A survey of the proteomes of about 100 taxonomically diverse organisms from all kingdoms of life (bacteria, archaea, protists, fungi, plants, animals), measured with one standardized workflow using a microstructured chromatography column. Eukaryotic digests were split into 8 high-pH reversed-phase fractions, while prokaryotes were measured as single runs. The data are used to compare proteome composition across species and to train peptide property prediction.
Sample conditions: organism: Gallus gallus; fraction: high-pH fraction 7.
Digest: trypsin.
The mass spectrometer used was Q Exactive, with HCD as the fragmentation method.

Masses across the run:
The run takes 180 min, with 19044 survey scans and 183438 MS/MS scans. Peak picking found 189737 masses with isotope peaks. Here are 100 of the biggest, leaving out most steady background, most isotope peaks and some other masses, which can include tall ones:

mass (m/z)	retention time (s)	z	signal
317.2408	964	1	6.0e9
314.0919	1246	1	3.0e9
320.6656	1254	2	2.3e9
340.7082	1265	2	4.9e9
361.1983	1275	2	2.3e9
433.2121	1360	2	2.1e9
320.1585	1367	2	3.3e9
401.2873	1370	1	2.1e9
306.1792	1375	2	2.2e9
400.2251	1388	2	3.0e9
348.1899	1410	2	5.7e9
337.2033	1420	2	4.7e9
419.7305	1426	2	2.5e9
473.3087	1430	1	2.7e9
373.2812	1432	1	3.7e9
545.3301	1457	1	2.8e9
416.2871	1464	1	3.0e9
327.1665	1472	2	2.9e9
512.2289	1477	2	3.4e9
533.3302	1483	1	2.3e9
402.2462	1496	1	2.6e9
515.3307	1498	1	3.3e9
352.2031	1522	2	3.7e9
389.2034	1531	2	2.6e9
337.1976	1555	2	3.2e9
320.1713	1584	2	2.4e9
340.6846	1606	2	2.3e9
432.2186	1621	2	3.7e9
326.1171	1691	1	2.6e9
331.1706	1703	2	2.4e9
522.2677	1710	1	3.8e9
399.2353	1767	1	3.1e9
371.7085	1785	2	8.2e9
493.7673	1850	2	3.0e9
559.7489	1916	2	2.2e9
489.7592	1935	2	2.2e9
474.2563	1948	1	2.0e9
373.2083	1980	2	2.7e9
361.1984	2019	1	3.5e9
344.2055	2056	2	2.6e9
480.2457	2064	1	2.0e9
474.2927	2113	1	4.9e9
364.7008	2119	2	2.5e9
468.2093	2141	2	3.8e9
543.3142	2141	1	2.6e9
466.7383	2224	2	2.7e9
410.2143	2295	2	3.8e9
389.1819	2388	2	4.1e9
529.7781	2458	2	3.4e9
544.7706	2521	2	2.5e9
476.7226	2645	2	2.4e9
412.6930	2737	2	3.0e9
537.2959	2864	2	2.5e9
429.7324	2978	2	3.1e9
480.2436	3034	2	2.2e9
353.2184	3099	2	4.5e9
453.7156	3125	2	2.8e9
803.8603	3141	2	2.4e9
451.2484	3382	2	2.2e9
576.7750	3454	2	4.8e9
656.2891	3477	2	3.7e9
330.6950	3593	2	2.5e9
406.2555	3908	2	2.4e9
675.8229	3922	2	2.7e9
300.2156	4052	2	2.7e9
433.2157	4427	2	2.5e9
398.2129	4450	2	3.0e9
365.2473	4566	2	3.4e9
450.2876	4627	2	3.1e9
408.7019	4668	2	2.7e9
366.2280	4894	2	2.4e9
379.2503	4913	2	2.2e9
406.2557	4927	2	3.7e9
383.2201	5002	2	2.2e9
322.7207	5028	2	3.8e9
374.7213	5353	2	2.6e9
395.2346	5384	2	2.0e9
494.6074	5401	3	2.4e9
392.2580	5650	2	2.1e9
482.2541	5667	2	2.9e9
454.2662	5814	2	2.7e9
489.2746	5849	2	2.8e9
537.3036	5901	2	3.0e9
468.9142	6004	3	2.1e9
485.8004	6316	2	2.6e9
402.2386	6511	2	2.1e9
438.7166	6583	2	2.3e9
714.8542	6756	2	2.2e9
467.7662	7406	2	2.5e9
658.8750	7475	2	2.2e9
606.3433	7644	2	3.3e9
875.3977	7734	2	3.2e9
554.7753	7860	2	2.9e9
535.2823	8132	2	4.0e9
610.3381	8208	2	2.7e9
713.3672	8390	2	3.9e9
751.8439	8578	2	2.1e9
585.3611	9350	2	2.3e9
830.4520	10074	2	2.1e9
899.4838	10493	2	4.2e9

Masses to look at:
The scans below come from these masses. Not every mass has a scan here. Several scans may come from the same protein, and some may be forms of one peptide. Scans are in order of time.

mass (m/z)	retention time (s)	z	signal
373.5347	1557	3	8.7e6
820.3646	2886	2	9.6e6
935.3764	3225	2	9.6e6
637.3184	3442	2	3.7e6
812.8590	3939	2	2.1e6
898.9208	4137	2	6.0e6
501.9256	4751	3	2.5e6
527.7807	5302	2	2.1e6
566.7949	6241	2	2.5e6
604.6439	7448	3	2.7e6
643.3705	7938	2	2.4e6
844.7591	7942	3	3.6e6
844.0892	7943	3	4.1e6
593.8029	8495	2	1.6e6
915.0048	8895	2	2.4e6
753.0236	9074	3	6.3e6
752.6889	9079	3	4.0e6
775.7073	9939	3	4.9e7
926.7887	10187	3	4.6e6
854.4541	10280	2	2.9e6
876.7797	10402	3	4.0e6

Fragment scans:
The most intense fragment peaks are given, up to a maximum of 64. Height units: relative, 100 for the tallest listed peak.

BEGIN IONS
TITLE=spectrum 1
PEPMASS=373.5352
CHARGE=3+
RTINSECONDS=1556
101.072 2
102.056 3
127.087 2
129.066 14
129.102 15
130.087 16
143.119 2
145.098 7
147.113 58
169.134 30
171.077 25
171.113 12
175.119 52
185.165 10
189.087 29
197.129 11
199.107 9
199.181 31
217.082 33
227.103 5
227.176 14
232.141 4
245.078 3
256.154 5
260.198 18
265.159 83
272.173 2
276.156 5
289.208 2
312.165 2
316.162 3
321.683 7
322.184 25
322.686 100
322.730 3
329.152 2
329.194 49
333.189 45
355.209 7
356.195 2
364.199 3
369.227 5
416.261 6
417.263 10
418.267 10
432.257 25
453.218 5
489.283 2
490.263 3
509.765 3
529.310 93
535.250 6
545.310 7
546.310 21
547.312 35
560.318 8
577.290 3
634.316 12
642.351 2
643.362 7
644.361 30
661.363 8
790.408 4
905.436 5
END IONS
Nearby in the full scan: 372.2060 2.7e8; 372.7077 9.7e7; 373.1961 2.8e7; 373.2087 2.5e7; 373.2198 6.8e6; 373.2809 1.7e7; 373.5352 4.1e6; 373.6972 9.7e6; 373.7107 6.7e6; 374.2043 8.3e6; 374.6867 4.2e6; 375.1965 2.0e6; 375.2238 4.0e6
Peptide call: VLQELEVC(+57.02)K isolated at M+1
Confidence: 45%
Other candidates: AWHPPPVSAR isolated at M+1 [5%]
More than one sequence is compatible with the scan.
From: Golgin subfamily B member 1-like (LOC415641, A0A8V1A498), if the peptide is right
Fragment ions (best match):
  101.072 Imm-Q
  102.056 Imm-E
  129.102 y1-H2O
  130.087 y1-NH3
  147.113 y1
  185.165 a2
  316.162 y5-NH3^2
  453.218 y7^2
  509.765 y8^2
  535.250 y4
  905.436 y7

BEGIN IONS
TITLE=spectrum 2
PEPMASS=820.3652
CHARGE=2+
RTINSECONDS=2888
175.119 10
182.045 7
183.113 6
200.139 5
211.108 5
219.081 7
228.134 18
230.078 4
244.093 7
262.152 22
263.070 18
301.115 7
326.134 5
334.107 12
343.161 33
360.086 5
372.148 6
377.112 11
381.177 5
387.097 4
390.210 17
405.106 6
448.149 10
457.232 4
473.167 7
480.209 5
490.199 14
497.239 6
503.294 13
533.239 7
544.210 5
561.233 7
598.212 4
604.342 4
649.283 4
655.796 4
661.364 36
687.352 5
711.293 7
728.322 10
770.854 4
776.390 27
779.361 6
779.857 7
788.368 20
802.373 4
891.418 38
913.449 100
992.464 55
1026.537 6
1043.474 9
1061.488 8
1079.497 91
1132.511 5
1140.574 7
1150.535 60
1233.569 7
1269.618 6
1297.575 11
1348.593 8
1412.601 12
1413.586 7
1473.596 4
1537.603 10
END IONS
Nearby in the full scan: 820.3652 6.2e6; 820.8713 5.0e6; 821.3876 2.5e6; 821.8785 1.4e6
Peptide call: LNDM(+15.99)ASTDDGTLQSR
Confidence: 99%
From: Ran-binding protein 3 (RANBP3, A0A3Q3AQS5)
Fragment ions:
  175.119 y1
  200.139 a2
  211.108 b2-NH3
  219.081 int(M(+15.99)A)
  228.134 b2
  230.078 int(ND)
  262.152 y2
  263.070 int(DM(+15.99))
  326.134 b3-NH3
  334.107 int(DM(+15.99)A)
  343.161 b3
  377.112 int(NDM(+15.99))
  390.210 y3
  448.149 int(NDM(+15.99)A)
  473.167 b4-NH3
  490.199 b4
  497.239 b5-CH4SO
  503.294 y4
  533.239 a5
  544.210 b5-NH3
  561.233 b5
  604.342 y5
  649.283 y12^2
  661.364 y6
  776.390 y7
  788.368 prec-CH4SO^2
  891.418 y8
  992.464 y9
  1061.488 y10-H2O
  1079.497 y10
  1150.535 y11
  1233.569 y12-CH4SO
  1297.575 y12
  1348.593 y13-CH4SO
  1412.601 y13

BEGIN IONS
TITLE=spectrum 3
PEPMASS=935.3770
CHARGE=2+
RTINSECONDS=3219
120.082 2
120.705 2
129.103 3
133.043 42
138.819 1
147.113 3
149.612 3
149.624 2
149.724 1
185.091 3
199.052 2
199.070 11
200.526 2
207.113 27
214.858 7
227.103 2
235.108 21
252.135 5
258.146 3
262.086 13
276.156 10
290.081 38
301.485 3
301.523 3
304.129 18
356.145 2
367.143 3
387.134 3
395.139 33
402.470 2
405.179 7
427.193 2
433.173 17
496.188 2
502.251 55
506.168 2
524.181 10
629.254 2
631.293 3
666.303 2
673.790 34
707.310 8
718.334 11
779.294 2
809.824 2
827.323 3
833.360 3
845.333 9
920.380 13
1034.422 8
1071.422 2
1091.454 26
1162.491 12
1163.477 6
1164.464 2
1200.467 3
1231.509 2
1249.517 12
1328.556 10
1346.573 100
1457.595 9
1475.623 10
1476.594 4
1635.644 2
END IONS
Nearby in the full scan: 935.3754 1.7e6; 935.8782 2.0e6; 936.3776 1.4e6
Peptide call: SFC(+57.02)EPSAGNSDSEPEEK
Confidence: 99%
From: Ran-binding protein 3 (RANBP3, A0A3Q3AQS5)
Fragment ions:
  120.082 Imm-F
  129.103 y1-H2O
  133.043 Imm-C(cam)
  147.113 y1
  185.091 int(PS)
  207.113 a2
  227.103 int(EP)
  235.108 b2
  258.146 y2-H2O
  262.086 int(C(+57.02)E-CO)
  276.156 y2
  290.081 int(C(+57.02)E)
  356.145 int(EPE)
  367.143 a3
  387.134 int(C(+57.02)EP)
  395.139 b3
  427.193 int(PSAGN)
  496.188 a4
  502.251 y4
  506.168 b4-H2O
  524.181 b4
  631.293 y5
  673.790 y13^2
  718.334 y6
  779.294 b7
  809.824 y15-NH3^2
  833.360 y7
  920.380 y8
  1034.422 y9
  1091.454 y10
  1162.491 y11
  1231.509 y12-H2O
  1249.517 y12
  1328.556 y13-H2O
  1346.573 y13
  1457.595 y14-H2O
  1475.623 y14
  1635.644 y15

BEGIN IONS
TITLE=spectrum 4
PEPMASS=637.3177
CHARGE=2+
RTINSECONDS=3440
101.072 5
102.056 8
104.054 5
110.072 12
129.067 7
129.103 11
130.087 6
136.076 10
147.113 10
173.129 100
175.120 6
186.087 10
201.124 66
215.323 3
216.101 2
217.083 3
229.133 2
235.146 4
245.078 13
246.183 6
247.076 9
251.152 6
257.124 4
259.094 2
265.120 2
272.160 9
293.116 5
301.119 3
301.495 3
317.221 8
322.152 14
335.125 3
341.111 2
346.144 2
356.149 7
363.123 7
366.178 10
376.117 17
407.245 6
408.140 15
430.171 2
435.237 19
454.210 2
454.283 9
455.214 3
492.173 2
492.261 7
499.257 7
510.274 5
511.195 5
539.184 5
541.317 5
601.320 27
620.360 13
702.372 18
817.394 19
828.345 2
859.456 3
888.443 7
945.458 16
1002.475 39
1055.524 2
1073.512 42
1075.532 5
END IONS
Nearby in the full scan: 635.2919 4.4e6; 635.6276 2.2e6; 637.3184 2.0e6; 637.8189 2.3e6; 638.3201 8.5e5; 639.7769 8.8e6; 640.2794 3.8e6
Peptide call: SLAGGADTPEEVK
Confidence: 99%
From: Golgin subfamily B member 1-like (LOC415641, A0A8V1A498)
Fragment ions:
  101.072 int(AG-CO)
  102.056 Imm-E
  129.067 int(AG)
  129.103 y1-H2O
  130.087 y1-NH3
  147.113 y1
  173.129 a2
  186.087 int(AGG)
  201.124 b2
  217.083 int(DT)
  246.183 y2
  257.124 int(AGGA)
  259.094 int(EE)
  272.160 b3
  455.214 int(PEEV)
  601.320 y5
  702.372 y6
  817.394 y7
  888.443 y8
  945.458 y9
  1002.475 y10
  1073.512 y11

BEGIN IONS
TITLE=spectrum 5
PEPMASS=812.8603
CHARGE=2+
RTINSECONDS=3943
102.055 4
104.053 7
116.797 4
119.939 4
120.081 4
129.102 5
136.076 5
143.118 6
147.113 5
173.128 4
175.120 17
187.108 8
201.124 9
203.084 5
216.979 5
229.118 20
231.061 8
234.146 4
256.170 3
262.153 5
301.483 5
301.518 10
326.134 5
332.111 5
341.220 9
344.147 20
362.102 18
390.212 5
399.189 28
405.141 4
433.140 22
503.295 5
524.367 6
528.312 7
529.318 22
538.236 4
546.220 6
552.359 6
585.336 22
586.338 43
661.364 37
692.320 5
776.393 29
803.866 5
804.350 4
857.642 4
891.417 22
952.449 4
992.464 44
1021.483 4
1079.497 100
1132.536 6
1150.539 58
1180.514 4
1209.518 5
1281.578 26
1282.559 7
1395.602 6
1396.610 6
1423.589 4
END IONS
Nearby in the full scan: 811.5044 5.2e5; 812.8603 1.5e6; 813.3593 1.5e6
Against scan 2, the neutral mass is about 15.01 Da lighter. Shared peaks include that scan's y3, y4, y6, y7, y8, y9, y10 and y11. Moved by the same mass: scan 2's b5 to 546.220.
Peptide call: LN(+0.98)DMASTDDGTLQSR
Confidence: 95%
From: Ran-binding protein 3 (RANBP3, A0A3Q3AQS5)
Fragment ions:
  104.053 Imm-M
  175.120 y1
  201.124 a2
  203.084 int(MA)
  229.118 b2
  231.061 int(N(+0.98)D)
  262.153 y2
  326.134 b3-H2O
  332.111 int(TDD)
  344.147 b3
  362.102 int(N(+0.98)DM)
  390.212 y3
  433.140 int(N(+0.98)DMA)
  503.295 y4
  546.220 b5
  586.338 y5-H2O
  661.364 y6
  776.393 y7
  803.866 prec-H2O^2
  804.350 prec-NH3^2
  891.417 y8
  992.464 y9
  1079.497 y10
  1132.536 y11-H2O
  1150.539 y11
  1281.578 y12
  1396.610 y13

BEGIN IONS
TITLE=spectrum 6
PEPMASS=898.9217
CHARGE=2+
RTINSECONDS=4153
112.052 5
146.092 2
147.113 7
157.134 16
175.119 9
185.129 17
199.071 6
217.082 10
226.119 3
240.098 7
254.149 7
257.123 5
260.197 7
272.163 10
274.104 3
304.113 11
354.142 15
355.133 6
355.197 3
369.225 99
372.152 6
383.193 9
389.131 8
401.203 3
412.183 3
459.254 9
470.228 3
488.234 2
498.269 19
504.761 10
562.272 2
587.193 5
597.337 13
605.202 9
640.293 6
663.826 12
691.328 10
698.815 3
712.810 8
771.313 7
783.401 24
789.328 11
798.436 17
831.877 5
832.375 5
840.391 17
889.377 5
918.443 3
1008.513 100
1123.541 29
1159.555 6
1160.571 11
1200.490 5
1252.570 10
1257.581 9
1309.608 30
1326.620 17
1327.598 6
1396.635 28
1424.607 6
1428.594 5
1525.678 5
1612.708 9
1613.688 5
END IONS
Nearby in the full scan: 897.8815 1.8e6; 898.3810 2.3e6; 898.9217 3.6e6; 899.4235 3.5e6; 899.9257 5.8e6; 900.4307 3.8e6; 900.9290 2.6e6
Peptide call: ALSESGEDPQGEVEPPR
Confidence: 99%
From: Ran-binding protein 3 (RANBP3, A0A3Q3AQS5)
Fragment ions:
  157.134 a2
  175.119 y1
  185.129 b2
  199.071 int(SE-H2O)
  217.082 int(SE)
  226.119 int(PQ)
  254.149 b3-H2O
  272.163 b3
  274.104 int(ESG)
  304.113 int(SES)
  369.225 y3
  383.193 b4-H2O
  389.131 int(SGED)
  401.203 b4
  412.183 int(PQGE)
  470.228 b5-H2O
  488.234 b5
  498.269 y4
  504.761 y9^2
  562.272 y10^2
  597.337 y5
  640.293 int(PQGEVE)
  698.815 y13^2
  771.313 b8-H2O
  783.401 y7
  789.328 b8
  1008.513 y9
  1123.541 y10
  1200.490 b12
  1252.570 y11
  1309.608 y12
  1396.635 y13
  1525.678 b15
  1612.708 y15

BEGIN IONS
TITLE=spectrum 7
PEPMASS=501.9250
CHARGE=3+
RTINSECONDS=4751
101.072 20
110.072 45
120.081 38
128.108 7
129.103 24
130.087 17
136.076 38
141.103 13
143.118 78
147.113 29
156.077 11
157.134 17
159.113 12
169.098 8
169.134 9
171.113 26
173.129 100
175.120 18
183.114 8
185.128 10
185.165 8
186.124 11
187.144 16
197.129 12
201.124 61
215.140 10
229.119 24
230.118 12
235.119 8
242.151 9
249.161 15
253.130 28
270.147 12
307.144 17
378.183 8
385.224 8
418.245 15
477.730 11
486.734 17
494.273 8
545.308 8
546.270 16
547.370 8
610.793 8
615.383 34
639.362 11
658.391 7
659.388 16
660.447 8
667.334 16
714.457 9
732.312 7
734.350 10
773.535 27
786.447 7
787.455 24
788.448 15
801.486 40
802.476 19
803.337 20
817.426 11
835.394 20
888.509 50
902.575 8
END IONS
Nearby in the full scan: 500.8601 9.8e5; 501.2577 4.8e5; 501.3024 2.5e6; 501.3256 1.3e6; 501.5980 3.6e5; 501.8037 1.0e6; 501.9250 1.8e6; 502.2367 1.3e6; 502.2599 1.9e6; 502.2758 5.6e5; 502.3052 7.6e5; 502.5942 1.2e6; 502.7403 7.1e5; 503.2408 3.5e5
Peptide call: AVLTFHTSTPAAC(+57.02)K
Confidence: 99%
From: FERM domain-containing protein 3 (FRMD3, A0A1D5NV88)
Fragment ions:
  110.072 Imm-H
  120.081 Imm-F
  129.103 y1-H2O
  130.087 y1-NH3
  143.118 a2
  147.113 y1
  171.113 b2
  270.147 int(TPA)
  307.144 y2
  378.183 y3
  477.730 y9-H2O^2
  486.734 y9^2
  546.270 y5
  610.793 y11^2
  667.334 y12^2
  734.350 y7
  835.394 y8

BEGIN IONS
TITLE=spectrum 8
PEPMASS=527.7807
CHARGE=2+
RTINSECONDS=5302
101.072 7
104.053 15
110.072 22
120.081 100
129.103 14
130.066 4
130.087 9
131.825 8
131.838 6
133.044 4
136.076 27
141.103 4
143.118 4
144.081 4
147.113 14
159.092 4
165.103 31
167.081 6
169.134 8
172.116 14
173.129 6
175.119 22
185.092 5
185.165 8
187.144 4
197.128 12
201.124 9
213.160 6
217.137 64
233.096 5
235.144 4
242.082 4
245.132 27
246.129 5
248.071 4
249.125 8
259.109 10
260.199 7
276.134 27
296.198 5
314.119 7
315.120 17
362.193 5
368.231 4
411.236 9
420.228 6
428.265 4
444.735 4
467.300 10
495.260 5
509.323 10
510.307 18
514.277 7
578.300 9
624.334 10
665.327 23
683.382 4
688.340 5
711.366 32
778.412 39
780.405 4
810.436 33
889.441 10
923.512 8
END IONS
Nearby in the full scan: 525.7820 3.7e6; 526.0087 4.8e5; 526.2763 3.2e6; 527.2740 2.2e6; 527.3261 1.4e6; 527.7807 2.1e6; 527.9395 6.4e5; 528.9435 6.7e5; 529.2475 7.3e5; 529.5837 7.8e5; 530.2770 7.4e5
Peptide call: MLVSSGGYLK
Confidence: 90%
From: Apoptotic protease-activating factor 1 (APAF1, A0A8V0Y7E8)
Fragment ions:
  104.053 Imm-M
  129.103 y1-H2O
  130.087 y1-NH3
  136.076 Imm-Y
  147.113 y1
  217.137 a2
  245.132 b2
  260.199 y2
  624.334 y6
  711.366 y7
  810.436 y8
  923.512 y9

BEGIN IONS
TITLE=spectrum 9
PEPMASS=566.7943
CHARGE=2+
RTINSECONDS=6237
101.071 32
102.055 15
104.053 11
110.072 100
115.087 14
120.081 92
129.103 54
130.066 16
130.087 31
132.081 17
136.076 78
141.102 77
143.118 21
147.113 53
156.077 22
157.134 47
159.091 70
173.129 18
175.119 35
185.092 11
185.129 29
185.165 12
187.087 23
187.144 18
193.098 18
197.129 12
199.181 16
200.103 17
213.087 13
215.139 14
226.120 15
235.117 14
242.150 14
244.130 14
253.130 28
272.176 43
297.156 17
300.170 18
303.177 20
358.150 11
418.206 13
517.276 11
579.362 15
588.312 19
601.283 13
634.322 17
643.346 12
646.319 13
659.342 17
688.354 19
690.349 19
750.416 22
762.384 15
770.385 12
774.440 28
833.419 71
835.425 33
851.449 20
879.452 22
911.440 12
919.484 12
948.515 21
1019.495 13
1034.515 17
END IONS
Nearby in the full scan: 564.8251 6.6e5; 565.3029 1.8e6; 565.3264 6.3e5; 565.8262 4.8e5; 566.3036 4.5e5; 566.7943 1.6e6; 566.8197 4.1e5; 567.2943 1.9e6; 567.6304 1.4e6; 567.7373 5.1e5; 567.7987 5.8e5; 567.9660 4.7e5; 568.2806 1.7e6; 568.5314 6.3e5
Peptide call: LWAQMQIDK
Confidence: 99%
From: Ran-binding protein 3 (RANBP3, A0A3Q3AQS5)
Fragment ions:
  101.071 Imm-Q
  104.053 Imm-M
  129.103 y1-H2O
  130.087 y1-NH3
  147.113 y1
  159.091 Imm-W
  244.130 y2-H2O
  272.176 a2
  300.170 b2
  634.322 y5
  762.384 y6
  833.419 y7
  1019.495 y8

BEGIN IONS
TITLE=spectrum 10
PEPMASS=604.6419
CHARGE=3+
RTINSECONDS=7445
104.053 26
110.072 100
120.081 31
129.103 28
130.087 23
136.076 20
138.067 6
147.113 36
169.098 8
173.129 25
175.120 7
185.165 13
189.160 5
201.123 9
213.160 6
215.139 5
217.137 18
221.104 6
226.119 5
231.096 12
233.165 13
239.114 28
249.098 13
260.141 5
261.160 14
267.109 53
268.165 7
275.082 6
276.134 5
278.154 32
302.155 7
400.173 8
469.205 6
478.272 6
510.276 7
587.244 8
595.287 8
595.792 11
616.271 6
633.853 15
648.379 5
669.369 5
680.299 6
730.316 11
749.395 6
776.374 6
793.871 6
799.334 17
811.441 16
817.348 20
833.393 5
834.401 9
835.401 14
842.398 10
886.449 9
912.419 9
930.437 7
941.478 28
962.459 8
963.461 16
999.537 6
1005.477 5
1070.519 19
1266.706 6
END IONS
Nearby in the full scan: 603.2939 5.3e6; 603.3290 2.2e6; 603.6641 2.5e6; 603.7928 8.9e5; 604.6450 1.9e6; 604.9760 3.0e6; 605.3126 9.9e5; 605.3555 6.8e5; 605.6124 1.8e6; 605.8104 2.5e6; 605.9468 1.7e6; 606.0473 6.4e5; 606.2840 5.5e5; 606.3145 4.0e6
Peptide call: LFVFDK(+57.02)NSQSWVER
Confidence: 40%
Other candidates: KM(+15.99)FEKITERPEEMK [5%]
More than one sequence is compatible with the scan.
From: Ran-binding protein 3 (RANBP3, A0A3Q3AQS5), if the peptide is right
Fragment ions (best match):
  120.081 Imm-F
  175.120 y1
  233.165 a2
  261.160 b2
  595.792 y9^2
  776.374 y12^2
  1005.477 y8

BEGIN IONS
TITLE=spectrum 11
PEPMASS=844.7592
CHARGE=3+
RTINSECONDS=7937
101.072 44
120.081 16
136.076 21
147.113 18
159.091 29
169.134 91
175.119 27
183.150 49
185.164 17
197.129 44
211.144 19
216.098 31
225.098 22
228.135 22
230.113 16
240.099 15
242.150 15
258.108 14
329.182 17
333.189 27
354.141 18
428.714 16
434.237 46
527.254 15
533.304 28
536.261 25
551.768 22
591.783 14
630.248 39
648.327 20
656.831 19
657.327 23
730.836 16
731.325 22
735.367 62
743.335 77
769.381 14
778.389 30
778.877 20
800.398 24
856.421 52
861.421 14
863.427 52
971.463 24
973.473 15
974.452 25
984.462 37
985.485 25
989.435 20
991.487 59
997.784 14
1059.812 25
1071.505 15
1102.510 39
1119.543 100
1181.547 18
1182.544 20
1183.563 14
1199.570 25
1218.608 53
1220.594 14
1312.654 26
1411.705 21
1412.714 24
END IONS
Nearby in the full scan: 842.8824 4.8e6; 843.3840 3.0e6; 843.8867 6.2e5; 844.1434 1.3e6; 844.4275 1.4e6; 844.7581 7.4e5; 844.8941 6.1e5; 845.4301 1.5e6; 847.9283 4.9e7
Peptide call: SHEFEILQSQLVQQQSDVTSAR isolated at M+2
Confidence: 99%
From: Golgin subfamily B member 1-like (LOC415641, A0A8V1A498)
Fragment ions:
  101.072 Imm-Q
  120.081 Imm-F
  175.119 y1
  216.098 int(QS)
  225.098 b2
  228.135 int(VQ)
  242.150 int(LQ)
  329.182 int(LQS)
  333.189 y3
  354.141 b3
  428.714 b7^2
  434.237 y4
  527.254 b9-H2O^2
  533.304 y5
  536.261 b9^2
  591.783 b10-NH3^2
  630.248 b5
  648.327 y6
  656.831 b11^2
  657.327 b11^2 isotope
  735.367 y7
  743.335 b6
  856.421 b7
  863.427 y8
  973.473 y9-H2O
  974.452 y9-NH3
  991.487 y9
  1071.505 b9
  1102.510 y10-NH3
  1119.543 y10
  1181.547 b10-H2O
  1182.544 b10-NH3
  1199.570 b10
  1218.608 y11
  1312.654 b11

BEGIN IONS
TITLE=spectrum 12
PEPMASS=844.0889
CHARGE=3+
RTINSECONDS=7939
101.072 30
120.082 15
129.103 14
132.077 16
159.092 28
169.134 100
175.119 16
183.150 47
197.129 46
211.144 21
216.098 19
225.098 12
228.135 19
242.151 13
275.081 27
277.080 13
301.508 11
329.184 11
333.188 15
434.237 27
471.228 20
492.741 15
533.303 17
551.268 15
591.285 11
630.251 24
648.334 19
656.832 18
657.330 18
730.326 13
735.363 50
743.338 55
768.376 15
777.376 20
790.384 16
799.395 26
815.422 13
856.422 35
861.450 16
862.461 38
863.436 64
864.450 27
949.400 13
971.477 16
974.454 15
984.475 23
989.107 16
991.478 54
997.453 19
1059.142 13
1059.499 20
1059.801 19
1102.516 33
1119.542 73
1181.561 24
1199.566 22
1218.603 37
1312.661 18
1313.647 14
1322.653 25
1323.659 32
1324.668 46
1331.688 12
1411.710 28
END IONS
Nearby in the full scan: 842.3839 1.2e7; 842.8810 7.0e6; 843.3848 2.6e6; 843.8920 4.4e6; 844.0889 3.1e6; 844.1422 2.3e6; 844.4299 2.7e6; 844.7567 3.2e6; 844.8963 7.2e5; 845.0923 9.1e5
Peptide call: SHEFEILQSQLVQQQSDVTSAR
Confidence: 99%
From: Golgin subfamily B member 1-like (LOC415641, A0A8V1A498)
Fragment ions:
  101.072 Imm-Q
  120.082 Imm-F
  175.119 y1
  216.098 int(QS)
  225.098 b2
  228.135 int(VQ)
  242.151 int(LQ)
  329.184 int(LQS)
  333.188 y3
  434.237 y4
  492.741 b8^2
  533.303 y5
  551.268 y10-H2O^2
  591.285 b10-H2O^2
  630.251 b5
  648.334 y6
  656.832 b11^2
  657.330 b11^2 isotope
  735.363 y7
  743.338 b6
  856.422 b7
  863.436 y8
  974.454 y9-NH3
  984.475 b8
  991.478 y9
  1102.516 y10-NH3
  1119.542 y10
  1181.561 b10-H2O
  1199.566 b10
  1218.603 y11
  1312.661 b11
  1331.688 y12
  1411.710 b12

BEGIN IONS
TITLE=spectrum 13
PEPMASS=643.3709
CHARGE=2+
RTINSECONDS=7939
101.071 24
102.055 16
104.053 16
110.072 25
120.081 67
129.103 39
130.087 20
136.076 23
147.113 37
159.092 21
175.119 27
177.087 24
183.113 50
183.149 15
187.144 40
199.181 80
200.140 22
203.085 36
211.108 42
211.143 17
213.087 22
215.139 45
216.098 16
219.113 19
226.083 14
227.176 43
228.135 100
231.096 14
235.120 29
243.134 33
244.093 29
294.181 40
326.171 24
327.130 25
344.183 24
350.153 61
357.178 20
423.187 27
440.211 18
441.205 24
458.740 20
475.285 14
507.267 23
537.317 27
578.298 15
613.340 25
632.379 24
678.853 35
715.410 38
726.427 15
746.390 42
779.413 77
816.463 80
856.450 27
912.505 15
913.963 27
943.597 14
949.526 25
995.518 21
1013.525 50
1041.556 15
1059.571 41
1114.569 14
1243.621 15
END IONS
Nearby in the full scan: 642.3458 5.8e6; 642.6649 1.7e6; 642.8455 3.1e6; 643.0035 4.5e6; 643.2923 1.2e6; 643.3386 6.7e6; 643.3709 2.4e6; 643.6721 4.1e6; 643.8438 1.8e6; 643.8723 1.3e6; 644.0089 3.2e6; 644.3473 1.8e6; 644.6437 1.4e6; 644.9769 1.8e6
Peptide call: IIEDLNILQSK
Confidence: 65%
From: Golgin subfamily B member 1-like (LOC415641, A0A8V1A498), if the peptide is right
Fragment ions:
  101.071 Imm-Q
  102.055 Imm-E
  129.103 y1-H2O
  130.087 y1-NH3
  147.113 y1
  199.181 a2
  227.176 b2
  475.285 y4
  912.505 y8-H2O
  1041.556 y9-H2O
  1059.571 y9
Probable second peptide in the scan: LNETILETPHPLM(+15.99)FQK (3+, m/z 643.00): b2 228.135, b3 357.178, y6 779.413, y8 1013.525, y9 1114.569, y10 1243.621

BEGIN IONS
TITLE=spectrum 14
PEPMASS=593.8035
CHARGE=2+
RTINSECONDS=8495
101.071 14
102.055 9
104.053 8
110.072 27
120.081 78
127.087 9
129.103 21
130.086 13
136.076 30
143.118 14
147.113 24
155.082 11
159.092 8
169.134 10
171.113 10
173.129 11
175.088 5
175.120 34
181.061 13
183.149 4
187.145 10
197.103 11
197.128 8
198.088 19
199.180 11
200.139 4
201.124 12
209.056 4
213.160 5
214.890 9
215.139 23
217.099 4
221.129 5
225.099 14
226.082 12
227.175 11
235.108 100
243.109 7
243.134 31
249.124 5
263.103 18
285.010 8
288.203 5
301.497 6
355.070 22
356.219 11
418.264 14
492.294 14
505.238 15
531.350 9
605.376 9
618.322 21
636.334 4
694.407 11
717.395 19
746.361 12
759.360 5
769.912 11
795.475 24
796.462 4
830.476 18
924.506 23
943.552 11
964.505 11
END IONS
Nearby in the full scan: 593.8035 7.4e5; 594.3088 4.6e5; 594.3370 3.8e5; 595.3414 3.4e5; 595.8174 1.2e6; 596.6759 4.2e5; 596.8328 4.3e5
Peptide call: DFETYLGTLK
Confidence: 99%
From: Golgin subfamily B member 1-like (LOC415641, A0A8V1A498)
Fragment ions:
  102.055 Imm-E
  120.081 Imm-F
  129.103 y1-H2O
  130.086 y1-NH3
  136.076 Imm-Y
  147.113 y1
  235.108 a2
  263.103 b2
  418.264 y4
  531.350 y5
  694.407 y6
  924.506 y8

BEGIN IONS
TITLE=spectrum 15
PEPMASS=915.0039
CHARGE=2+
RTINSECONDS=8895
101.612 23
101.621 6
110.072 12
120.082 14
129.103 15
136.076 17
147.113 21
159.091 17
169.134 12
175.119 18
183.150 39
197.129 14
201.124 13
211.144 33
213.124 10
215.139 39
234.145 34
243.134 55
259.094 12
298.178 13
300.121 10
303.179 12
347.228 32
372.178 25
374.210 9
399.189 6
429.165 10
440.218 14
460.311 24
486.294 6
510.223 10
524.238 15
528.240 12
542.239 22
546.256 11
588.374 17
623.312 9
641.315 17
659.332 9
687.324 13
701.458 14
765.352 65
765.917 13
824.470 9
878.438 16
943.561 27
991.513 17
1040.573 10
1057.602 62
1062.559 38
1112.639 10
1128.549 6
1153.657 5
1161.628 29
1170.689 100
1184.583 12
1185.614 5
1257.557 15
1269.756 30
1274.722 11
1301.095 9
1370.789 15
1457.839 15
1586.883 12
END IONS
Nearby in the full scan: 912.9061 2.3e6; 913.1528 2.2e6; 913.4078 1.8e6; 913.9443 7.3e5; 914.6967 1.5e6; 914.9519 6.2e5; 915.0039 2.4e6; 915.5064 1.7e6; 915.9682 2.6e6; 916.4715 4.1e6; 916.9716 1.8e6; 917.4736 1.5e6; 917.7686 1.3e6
Peptide call: IEESTVLNNQLQLLSK
Confidence: 99%
From: Golgin subfamily B member 1-like (LOC415641, A0A8V1A498)
Fragment ions:
  129.103 y1-H2O
  147.113 y1
  201.124 int(TV)
  215.139 a2
  234.145 y2
  243.134 b2
  259.094 int(EE)
  347.228 y3
  372.178 b3
  460.311 y4
  542.239 b5-H2O
  588.374 y5
  641.315 b6-H2O
  659.332 b6
  701.458 y6
  943.561 y8
  1040.573 y9-NH3
  1057.602 y9
  1128.549 b10
  1153.657 y10-NH3
  1170.689 y10
  1269.756 y11
  1370.789 y12
  1457.839 y13
  1586.883 y14
Probable second peptide in the scan: GQENQLVALIPYSDQR (2+, m/z 915.97): y1 175.119, y2 303.179, y6 765.352, y7 878.438, y9 1062.559, y10 1161.628, y11 1274.722

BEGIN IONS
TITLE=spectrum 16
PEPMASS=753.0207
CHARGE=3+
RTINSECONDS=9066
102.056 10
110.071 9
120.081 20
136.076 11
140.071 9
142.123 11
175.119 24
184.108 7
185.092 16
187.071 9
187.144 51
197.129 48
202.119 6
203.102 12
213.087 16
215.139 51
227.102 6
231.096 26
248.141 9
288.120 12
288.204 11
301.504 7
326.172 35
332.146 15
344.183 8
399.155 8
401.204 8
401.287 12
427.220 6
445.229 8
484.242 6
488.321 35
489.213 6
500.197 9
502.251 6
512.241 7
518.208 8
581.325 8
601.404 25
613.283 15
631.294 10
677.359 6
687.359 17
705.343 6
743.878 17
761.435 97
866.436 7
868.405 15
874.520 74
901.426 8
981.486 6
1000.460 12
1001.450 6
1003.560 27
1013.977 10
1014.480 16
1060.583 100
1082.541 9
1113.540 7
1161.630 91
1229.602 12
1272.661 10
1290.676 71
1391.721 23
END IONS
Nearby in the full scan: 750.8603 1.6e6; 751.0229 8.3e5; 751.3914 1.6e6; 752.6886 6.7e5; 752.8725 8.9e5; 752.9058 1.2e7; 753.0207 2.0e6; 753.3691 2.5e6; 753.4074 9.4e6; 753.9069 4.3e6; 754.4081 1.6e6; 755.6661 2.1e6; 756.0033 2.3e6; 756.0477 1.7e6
Peptide call: Q(+0.98)TPEFQQFHIEYYC(+57.02)PLR
Confidence: 30%
Other candidates: ETLEAGNYDSPLEFC(+57.02)KDIR [20%]; QTPEFQQ(+0.98)FHIEYYC(+57.02)PLR [5%]; QTPEFQ(+0.98)QFHIEYYC(+57.02)PLR [5%]
From: FERM domain-containing protein 3 (FRMD3, A0A1D5NV88), if the peptide is right
Fragment ions (best match):
  102.056 a1
  110.071 Imm-H
  120.081 Imm-F
  136.076 Imm-Y
  175.119 y1
  203.102 a2
  213.087 b2-H2O
  231.096 b2
  288.204 y2
  1000.460 y7
  1013.977 y15^2
  1014.480 y15^2 isotope
  1113.540 y8

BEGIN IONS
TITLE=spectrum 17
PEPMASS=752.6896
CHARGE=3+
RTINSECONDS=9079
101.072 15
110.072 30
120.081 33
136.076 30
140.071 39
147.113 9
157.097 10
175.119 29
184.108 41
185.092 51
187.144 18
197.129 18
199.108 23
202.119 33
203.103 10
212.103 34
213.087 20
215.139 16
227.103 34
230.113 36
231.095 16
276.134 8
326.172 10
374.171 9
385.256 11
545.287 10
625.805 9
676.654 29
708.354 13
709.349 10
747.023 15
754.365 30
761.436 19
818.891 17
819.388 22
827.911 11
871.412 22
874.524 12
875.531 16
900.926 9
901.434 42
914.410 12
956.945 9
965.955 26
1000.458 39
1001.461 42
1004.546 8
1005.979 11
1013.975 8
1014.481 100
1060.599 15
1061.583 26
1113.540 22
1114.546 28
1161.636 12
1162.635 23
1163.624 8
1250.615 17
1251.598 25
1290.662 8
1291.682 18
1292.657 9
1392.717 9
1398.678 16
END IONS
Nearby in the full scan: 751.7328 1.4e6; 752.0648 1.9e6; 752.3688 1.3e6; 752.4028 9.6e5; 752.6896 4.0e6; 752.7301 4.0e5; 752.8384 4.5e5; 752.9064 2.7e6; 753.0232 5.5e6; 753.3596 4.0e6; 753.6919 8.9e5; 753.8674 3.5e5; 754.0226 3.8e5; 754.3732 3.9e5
Peptide call: QTPEFQQFHIEYYC(+57.02)PLR
Confidence: 98%
From: FERM domain-containing protein 3 (FRMD3, A0A1D5NV88)
Fragment ions:
  101.072 a1
  110.072 Imm-H
  120.081 Imm-F
  136.076 Imm-Y
  175.119 y1
  202.119 a2
  212.103 b2-H2O
  213.087 b2-NH3
  230.113 b2
  374.171 int(PEF)
  385.256 y3
  545.287 y4
  625.805 y9^2
  708.354 y5
  747.023 prec-NH3^3
  754.365 y11-H2O^2
  818.891 y12-NH3^2
  819.388 y12-NH3^2 isotope
  871.412 y6
  900.926 y13^2
  956.945 y14-NH3^2
  1000.458 y7
  1001.461 y7 isotope
  1013.975 y15^2
  1113.540 y8
  1114.546 y8 isotope

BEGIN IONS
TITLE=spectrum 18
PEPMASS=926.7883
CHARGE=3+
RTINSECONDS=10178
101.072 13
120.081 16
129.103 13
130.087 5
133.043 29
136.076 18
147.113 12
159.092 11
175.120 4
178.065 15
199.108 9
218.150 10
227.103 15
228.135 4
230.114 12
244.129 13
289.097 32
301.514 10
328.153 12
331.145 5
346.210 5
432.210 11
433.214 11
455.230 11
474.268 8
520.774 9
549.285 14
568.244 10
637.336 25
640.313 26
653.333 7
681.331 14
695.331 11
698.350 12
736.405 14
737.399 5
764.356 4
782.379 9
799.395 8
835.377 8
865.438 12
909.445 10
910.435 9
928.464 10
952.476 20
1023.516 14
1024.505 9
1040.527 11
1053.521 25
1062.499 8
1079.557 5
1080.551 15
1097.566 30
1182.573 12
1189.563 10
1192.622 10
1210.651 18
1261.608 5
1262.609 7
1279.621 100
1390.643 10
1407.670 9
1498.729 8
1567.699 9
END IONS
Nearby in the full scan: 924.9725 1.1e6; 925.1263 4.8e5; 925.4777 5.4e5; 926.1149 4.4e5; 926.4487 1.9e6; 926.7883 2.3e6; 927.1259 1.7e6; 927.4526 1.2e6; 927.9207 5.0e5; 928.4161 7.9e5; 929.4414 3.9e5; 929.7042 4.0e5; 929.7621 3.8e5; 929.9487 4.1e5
Peptide call: QPFPDITQLGLC(+57.02)QPETSEVYQQAK isolated at M+1
Confidence: 99%
From: Apoptotic protease-activating factor 1 (APAF1, A0A8V0Y7E8)
Fragment ions:
  101.072 a1
  120.081 Imm-F
  129.103 y1-H2O
  130.087 y1-NH3
  133.043 Imm-C(cam)
  136.076 Imm-Y
  147.113 y1
  199.108 int(PE-CO)
  218.150 y2
  227.103 int(PE)
  230.114 int(TQ)
  289.097 int(C(+57.02)Q)
  328.153 int(PET)
  331.145 int(GLC(+57.02))
  346.210 y3
  474.268 y4
  568.244 b5-NH3
  637.336 y5
  640.313 y11^2
  681.331 b6-NH3
  695.331 y12-H2O^2
  698.350 b6
  736.405 y6
  782.379 b7-NH3
  799.395 b7
  865.438 y7
  909.445 b8-H2O
  910.435 b8-NH3
  952.476 y8
  1023.516 b9-NH3
  1040.527 b9
  1053.521 y9
  1079.557 b10-H2O
  1080.551 b10-NH3
  1097.566 b10
  1182.573 y10
  1192.622 b11-H2O
  1210.651 b11
  1261.608 y11-H2O
  1262.609 y11-NH3
  1279.621 y11
  1390.643 y12-NH3
  1407.670 y12
  1498.729 b13
  1567.699 y13

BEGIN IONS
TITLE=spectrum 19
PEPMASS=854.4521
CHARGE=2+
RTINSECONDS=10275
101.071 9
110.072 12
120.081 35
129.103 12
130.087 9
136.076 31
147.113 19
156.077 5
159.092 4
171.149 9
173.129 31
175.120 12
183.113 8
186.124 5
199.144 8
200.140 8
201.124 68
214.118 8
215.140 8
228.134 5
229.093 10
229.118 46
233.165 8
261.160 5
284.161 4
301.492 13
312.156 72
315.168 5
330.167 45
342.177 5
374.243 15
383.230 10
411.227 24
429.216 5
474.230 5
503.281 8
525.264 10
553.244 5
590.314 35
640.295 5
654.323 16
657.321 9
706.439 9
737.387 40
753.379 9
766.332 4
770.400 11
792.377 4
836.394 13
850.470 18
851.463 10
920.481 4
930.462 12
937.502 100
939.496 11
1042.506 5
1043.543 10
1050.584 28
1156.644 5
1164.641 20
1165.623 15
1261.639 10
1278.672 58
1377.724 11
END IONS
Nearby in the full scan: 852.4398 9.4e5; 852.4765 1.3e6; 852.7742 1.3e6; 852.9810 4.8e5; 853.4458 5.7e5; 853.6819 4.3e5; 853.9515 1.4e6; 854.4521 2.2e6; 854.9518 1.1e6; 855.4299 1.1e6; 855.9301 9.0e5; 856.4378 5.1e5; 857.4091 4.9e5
Peptide call: DLTVNNISLFSENLK isolated at M+1
Confidence: 99%
From: Golgin subfamily B member 1-like (LOC415641, A0A8V1A498)
Fragment ions:
  120.081 Imm-F
  129.103 y1-H2O
  130.087 y1-NH3
  147.113 y1
  186.124 int(VN-CO)
  200.140 int(NI-CO)
  201.124 a2
  214.118 int(VN)
  215.140 int(LT)
  228.134 int(NI)
  229.093 int(NN)
  229.118 b2
  233.165 int(LF-CO)
  261.160 int(LF)
  312.156 b3-H2O
  315.168 int(TVN)
  330.167 b3
  342.177 int(NNI)
  374.243 y3
  411.227 b4-H2O
  503.281 y4
  525.264 b5-H2O
  590.314 y5
  640.295 b6-NH3
  657.321 b6
  737.387 y6
  753.379 b7-NH3
  770.400 b7
  850.470 y7
  920.481 y8-NH3
  937.502 y8
  1050.584 y9
  1164.641 y10
  1261.639 y11-NH3
  1278.672 y11
  1377.724 y12

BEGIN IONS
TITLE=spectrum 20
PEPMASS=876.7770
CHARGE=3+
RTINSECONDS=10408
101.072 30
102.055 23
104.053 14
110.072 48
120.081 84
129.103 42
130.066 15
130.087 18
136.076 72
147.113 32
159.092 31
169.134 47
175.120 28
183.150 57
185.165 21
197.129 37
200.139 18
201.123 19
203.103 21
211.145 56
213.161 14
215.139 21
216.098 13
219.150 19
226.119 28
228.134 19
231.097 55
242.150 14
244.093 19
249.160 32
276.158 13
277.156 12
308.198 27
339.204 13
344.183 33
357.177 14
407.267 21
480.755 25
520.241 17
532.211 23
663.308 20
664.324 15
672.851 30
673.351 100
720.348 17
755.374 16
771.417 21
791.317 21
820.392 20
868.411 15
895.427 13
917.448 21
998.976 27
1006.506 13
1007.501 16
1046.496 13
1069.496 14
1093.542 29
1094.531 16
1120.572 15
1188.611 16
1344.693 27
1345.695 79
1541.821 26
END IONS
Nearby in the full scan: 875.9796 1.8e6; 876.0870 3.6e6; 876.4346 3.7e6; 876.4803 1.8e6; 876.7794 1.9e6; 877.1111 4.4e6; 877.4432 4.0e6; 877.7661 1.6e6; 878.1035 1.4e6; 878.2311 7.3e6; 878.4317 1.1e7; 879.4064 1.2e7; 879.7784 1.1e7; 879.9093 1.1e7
Peptide call: TELVGPAHLIHEYVEYSSVLDEK
Confidence: 65%
From: Apoptotic protease-activating factor 1 (APAF1, A0A8V0Y7E8), if the peptide is right
Fragment ions:
  102.055 Imm-E
  110.072 Imm-H
  129.103 y1-H2O
  130.066 y2-NH3^2
  130.087 y1-NH3
  136.076 Imm-Y
  147.113 y1
  203.103 a2
  226.119 int(GPA)
  231.097 b2
  276.158 y2
  344.183 b3
  771.417 b14-H2O^2
  1007.501 y17-H2O^2
  1069.496 y9
  1093.542 y19^2
  1541.821 b14-H2O

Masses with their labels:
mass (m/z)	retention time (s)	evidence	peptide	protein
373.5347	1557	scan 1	VLQELEVC(+57.02)K isolated at M+1 (only a guess)	Golgin subfamily B member 1-like (A0A8V1A498), if the peptide is right
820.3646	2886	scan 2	LNDM(+15.99)ASTDDGTLQSR	RANBP3
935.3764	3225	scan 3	SFC(+57.02)EPSAGNSDSEPEEK	RANBP3
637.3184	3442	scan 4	SLAGGADTPEEVK	Golgin subfamily B member 1-like (A0A8V1A498)
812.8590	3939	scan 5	LN(+0.98)DMASTDDGTLQSR	RANBP3
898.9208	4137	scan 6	ALSESGEDPQGEVEPPR	RANBP3
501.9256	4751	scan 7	AVLTFHTSTPAAC(+57.02)K	FRMD3
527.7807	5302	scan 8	MLVSSGGYLK	APAF1
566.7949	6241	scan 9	LWAQMQIDK	RANBP3
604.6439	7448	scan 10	LFVFDK(+57.02)NSQSWVER (only a guess)	RANBP3, if the peptide is right
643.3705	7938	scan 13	IIEDLNILQSK (uncertain)	Golgin subfamily B member 1-like (A0A8V1A498), if the peptide is right
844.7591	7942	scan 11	SHEFEILQSQLVQQQSDVTSAR isolated at M+2	Golgin subfamily B member 1-like (A0A8V1A498)
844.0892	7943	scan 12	SHEFEILQSQLVQQQSDVTSAR	Golgin subfamily B member 1-like (A0A8V1A498)
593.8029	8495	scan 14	DFETYLGTLK	Golgin subfamily B member 1-like (A0A8V1A498)
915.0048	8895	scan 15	IEESTVLNNQLQLLSK	Golgin subfamily B member 1-like (A0A8V1A498)
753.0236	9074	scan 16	Q(+0.98)TPEFQQFHIEYYC(+57.02)PLR (only a guess)	FRMD3, if the peptide is right
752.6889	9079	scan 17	QTPEFQQFHIEYYC(+57.02)PLR	FRMD3
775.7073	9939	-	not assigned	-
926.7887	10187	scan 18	QPFPDITQLGLC(+57.02)QPETSEVYQQAK isolated at M+1	APAF1
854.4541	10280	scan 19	DLTVNNISLFSENLK isolated at M+1	Golgin subfamily B member 1-like (A0A8V1A498)
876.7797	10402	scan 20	TELVGPAHLIHEYVEYSSVLDEK (uncertain)	APAF1, if the peptide is right

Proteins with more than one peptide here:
- Scans 2, 3, 5, 6 and 9: 4 peptides of Ran-binding protein 3 (RANBP3, A0A3Q3AQS5). These scans cover residues 33-49, 146-162, 449-463 and 480-488 of its 586 residues. Scan 10 may belong here too.
- Scans 4, 11, 12, 14, 15 and 19: 5 peptides of Golgin subfamily B member 1-like (LOC415641, A0A8V1A498). These scans cover residues 1493-1508, 1528-1549, 1780-1794, 2567-2576 and 4569-4581 of its 4838 residues. Scans 1 and 13 may belong here too.
- Scans 7 and 17: 2 peptides of FERM domain-containing protein 3 (FRMD3, A0A1D5NV88). These scans cover residues 266-279 and 546-562 of its 579 residues. Scan 16 may belong here too.
- Scans 8 and 18: 2 peptides of Apoptotic protease-activating factor 1 (APAF1, A0A8V0Y7E8). These scans cover residues 558-581 and 1193-1202 of its 1257 residues. Scan 20 may belong here too.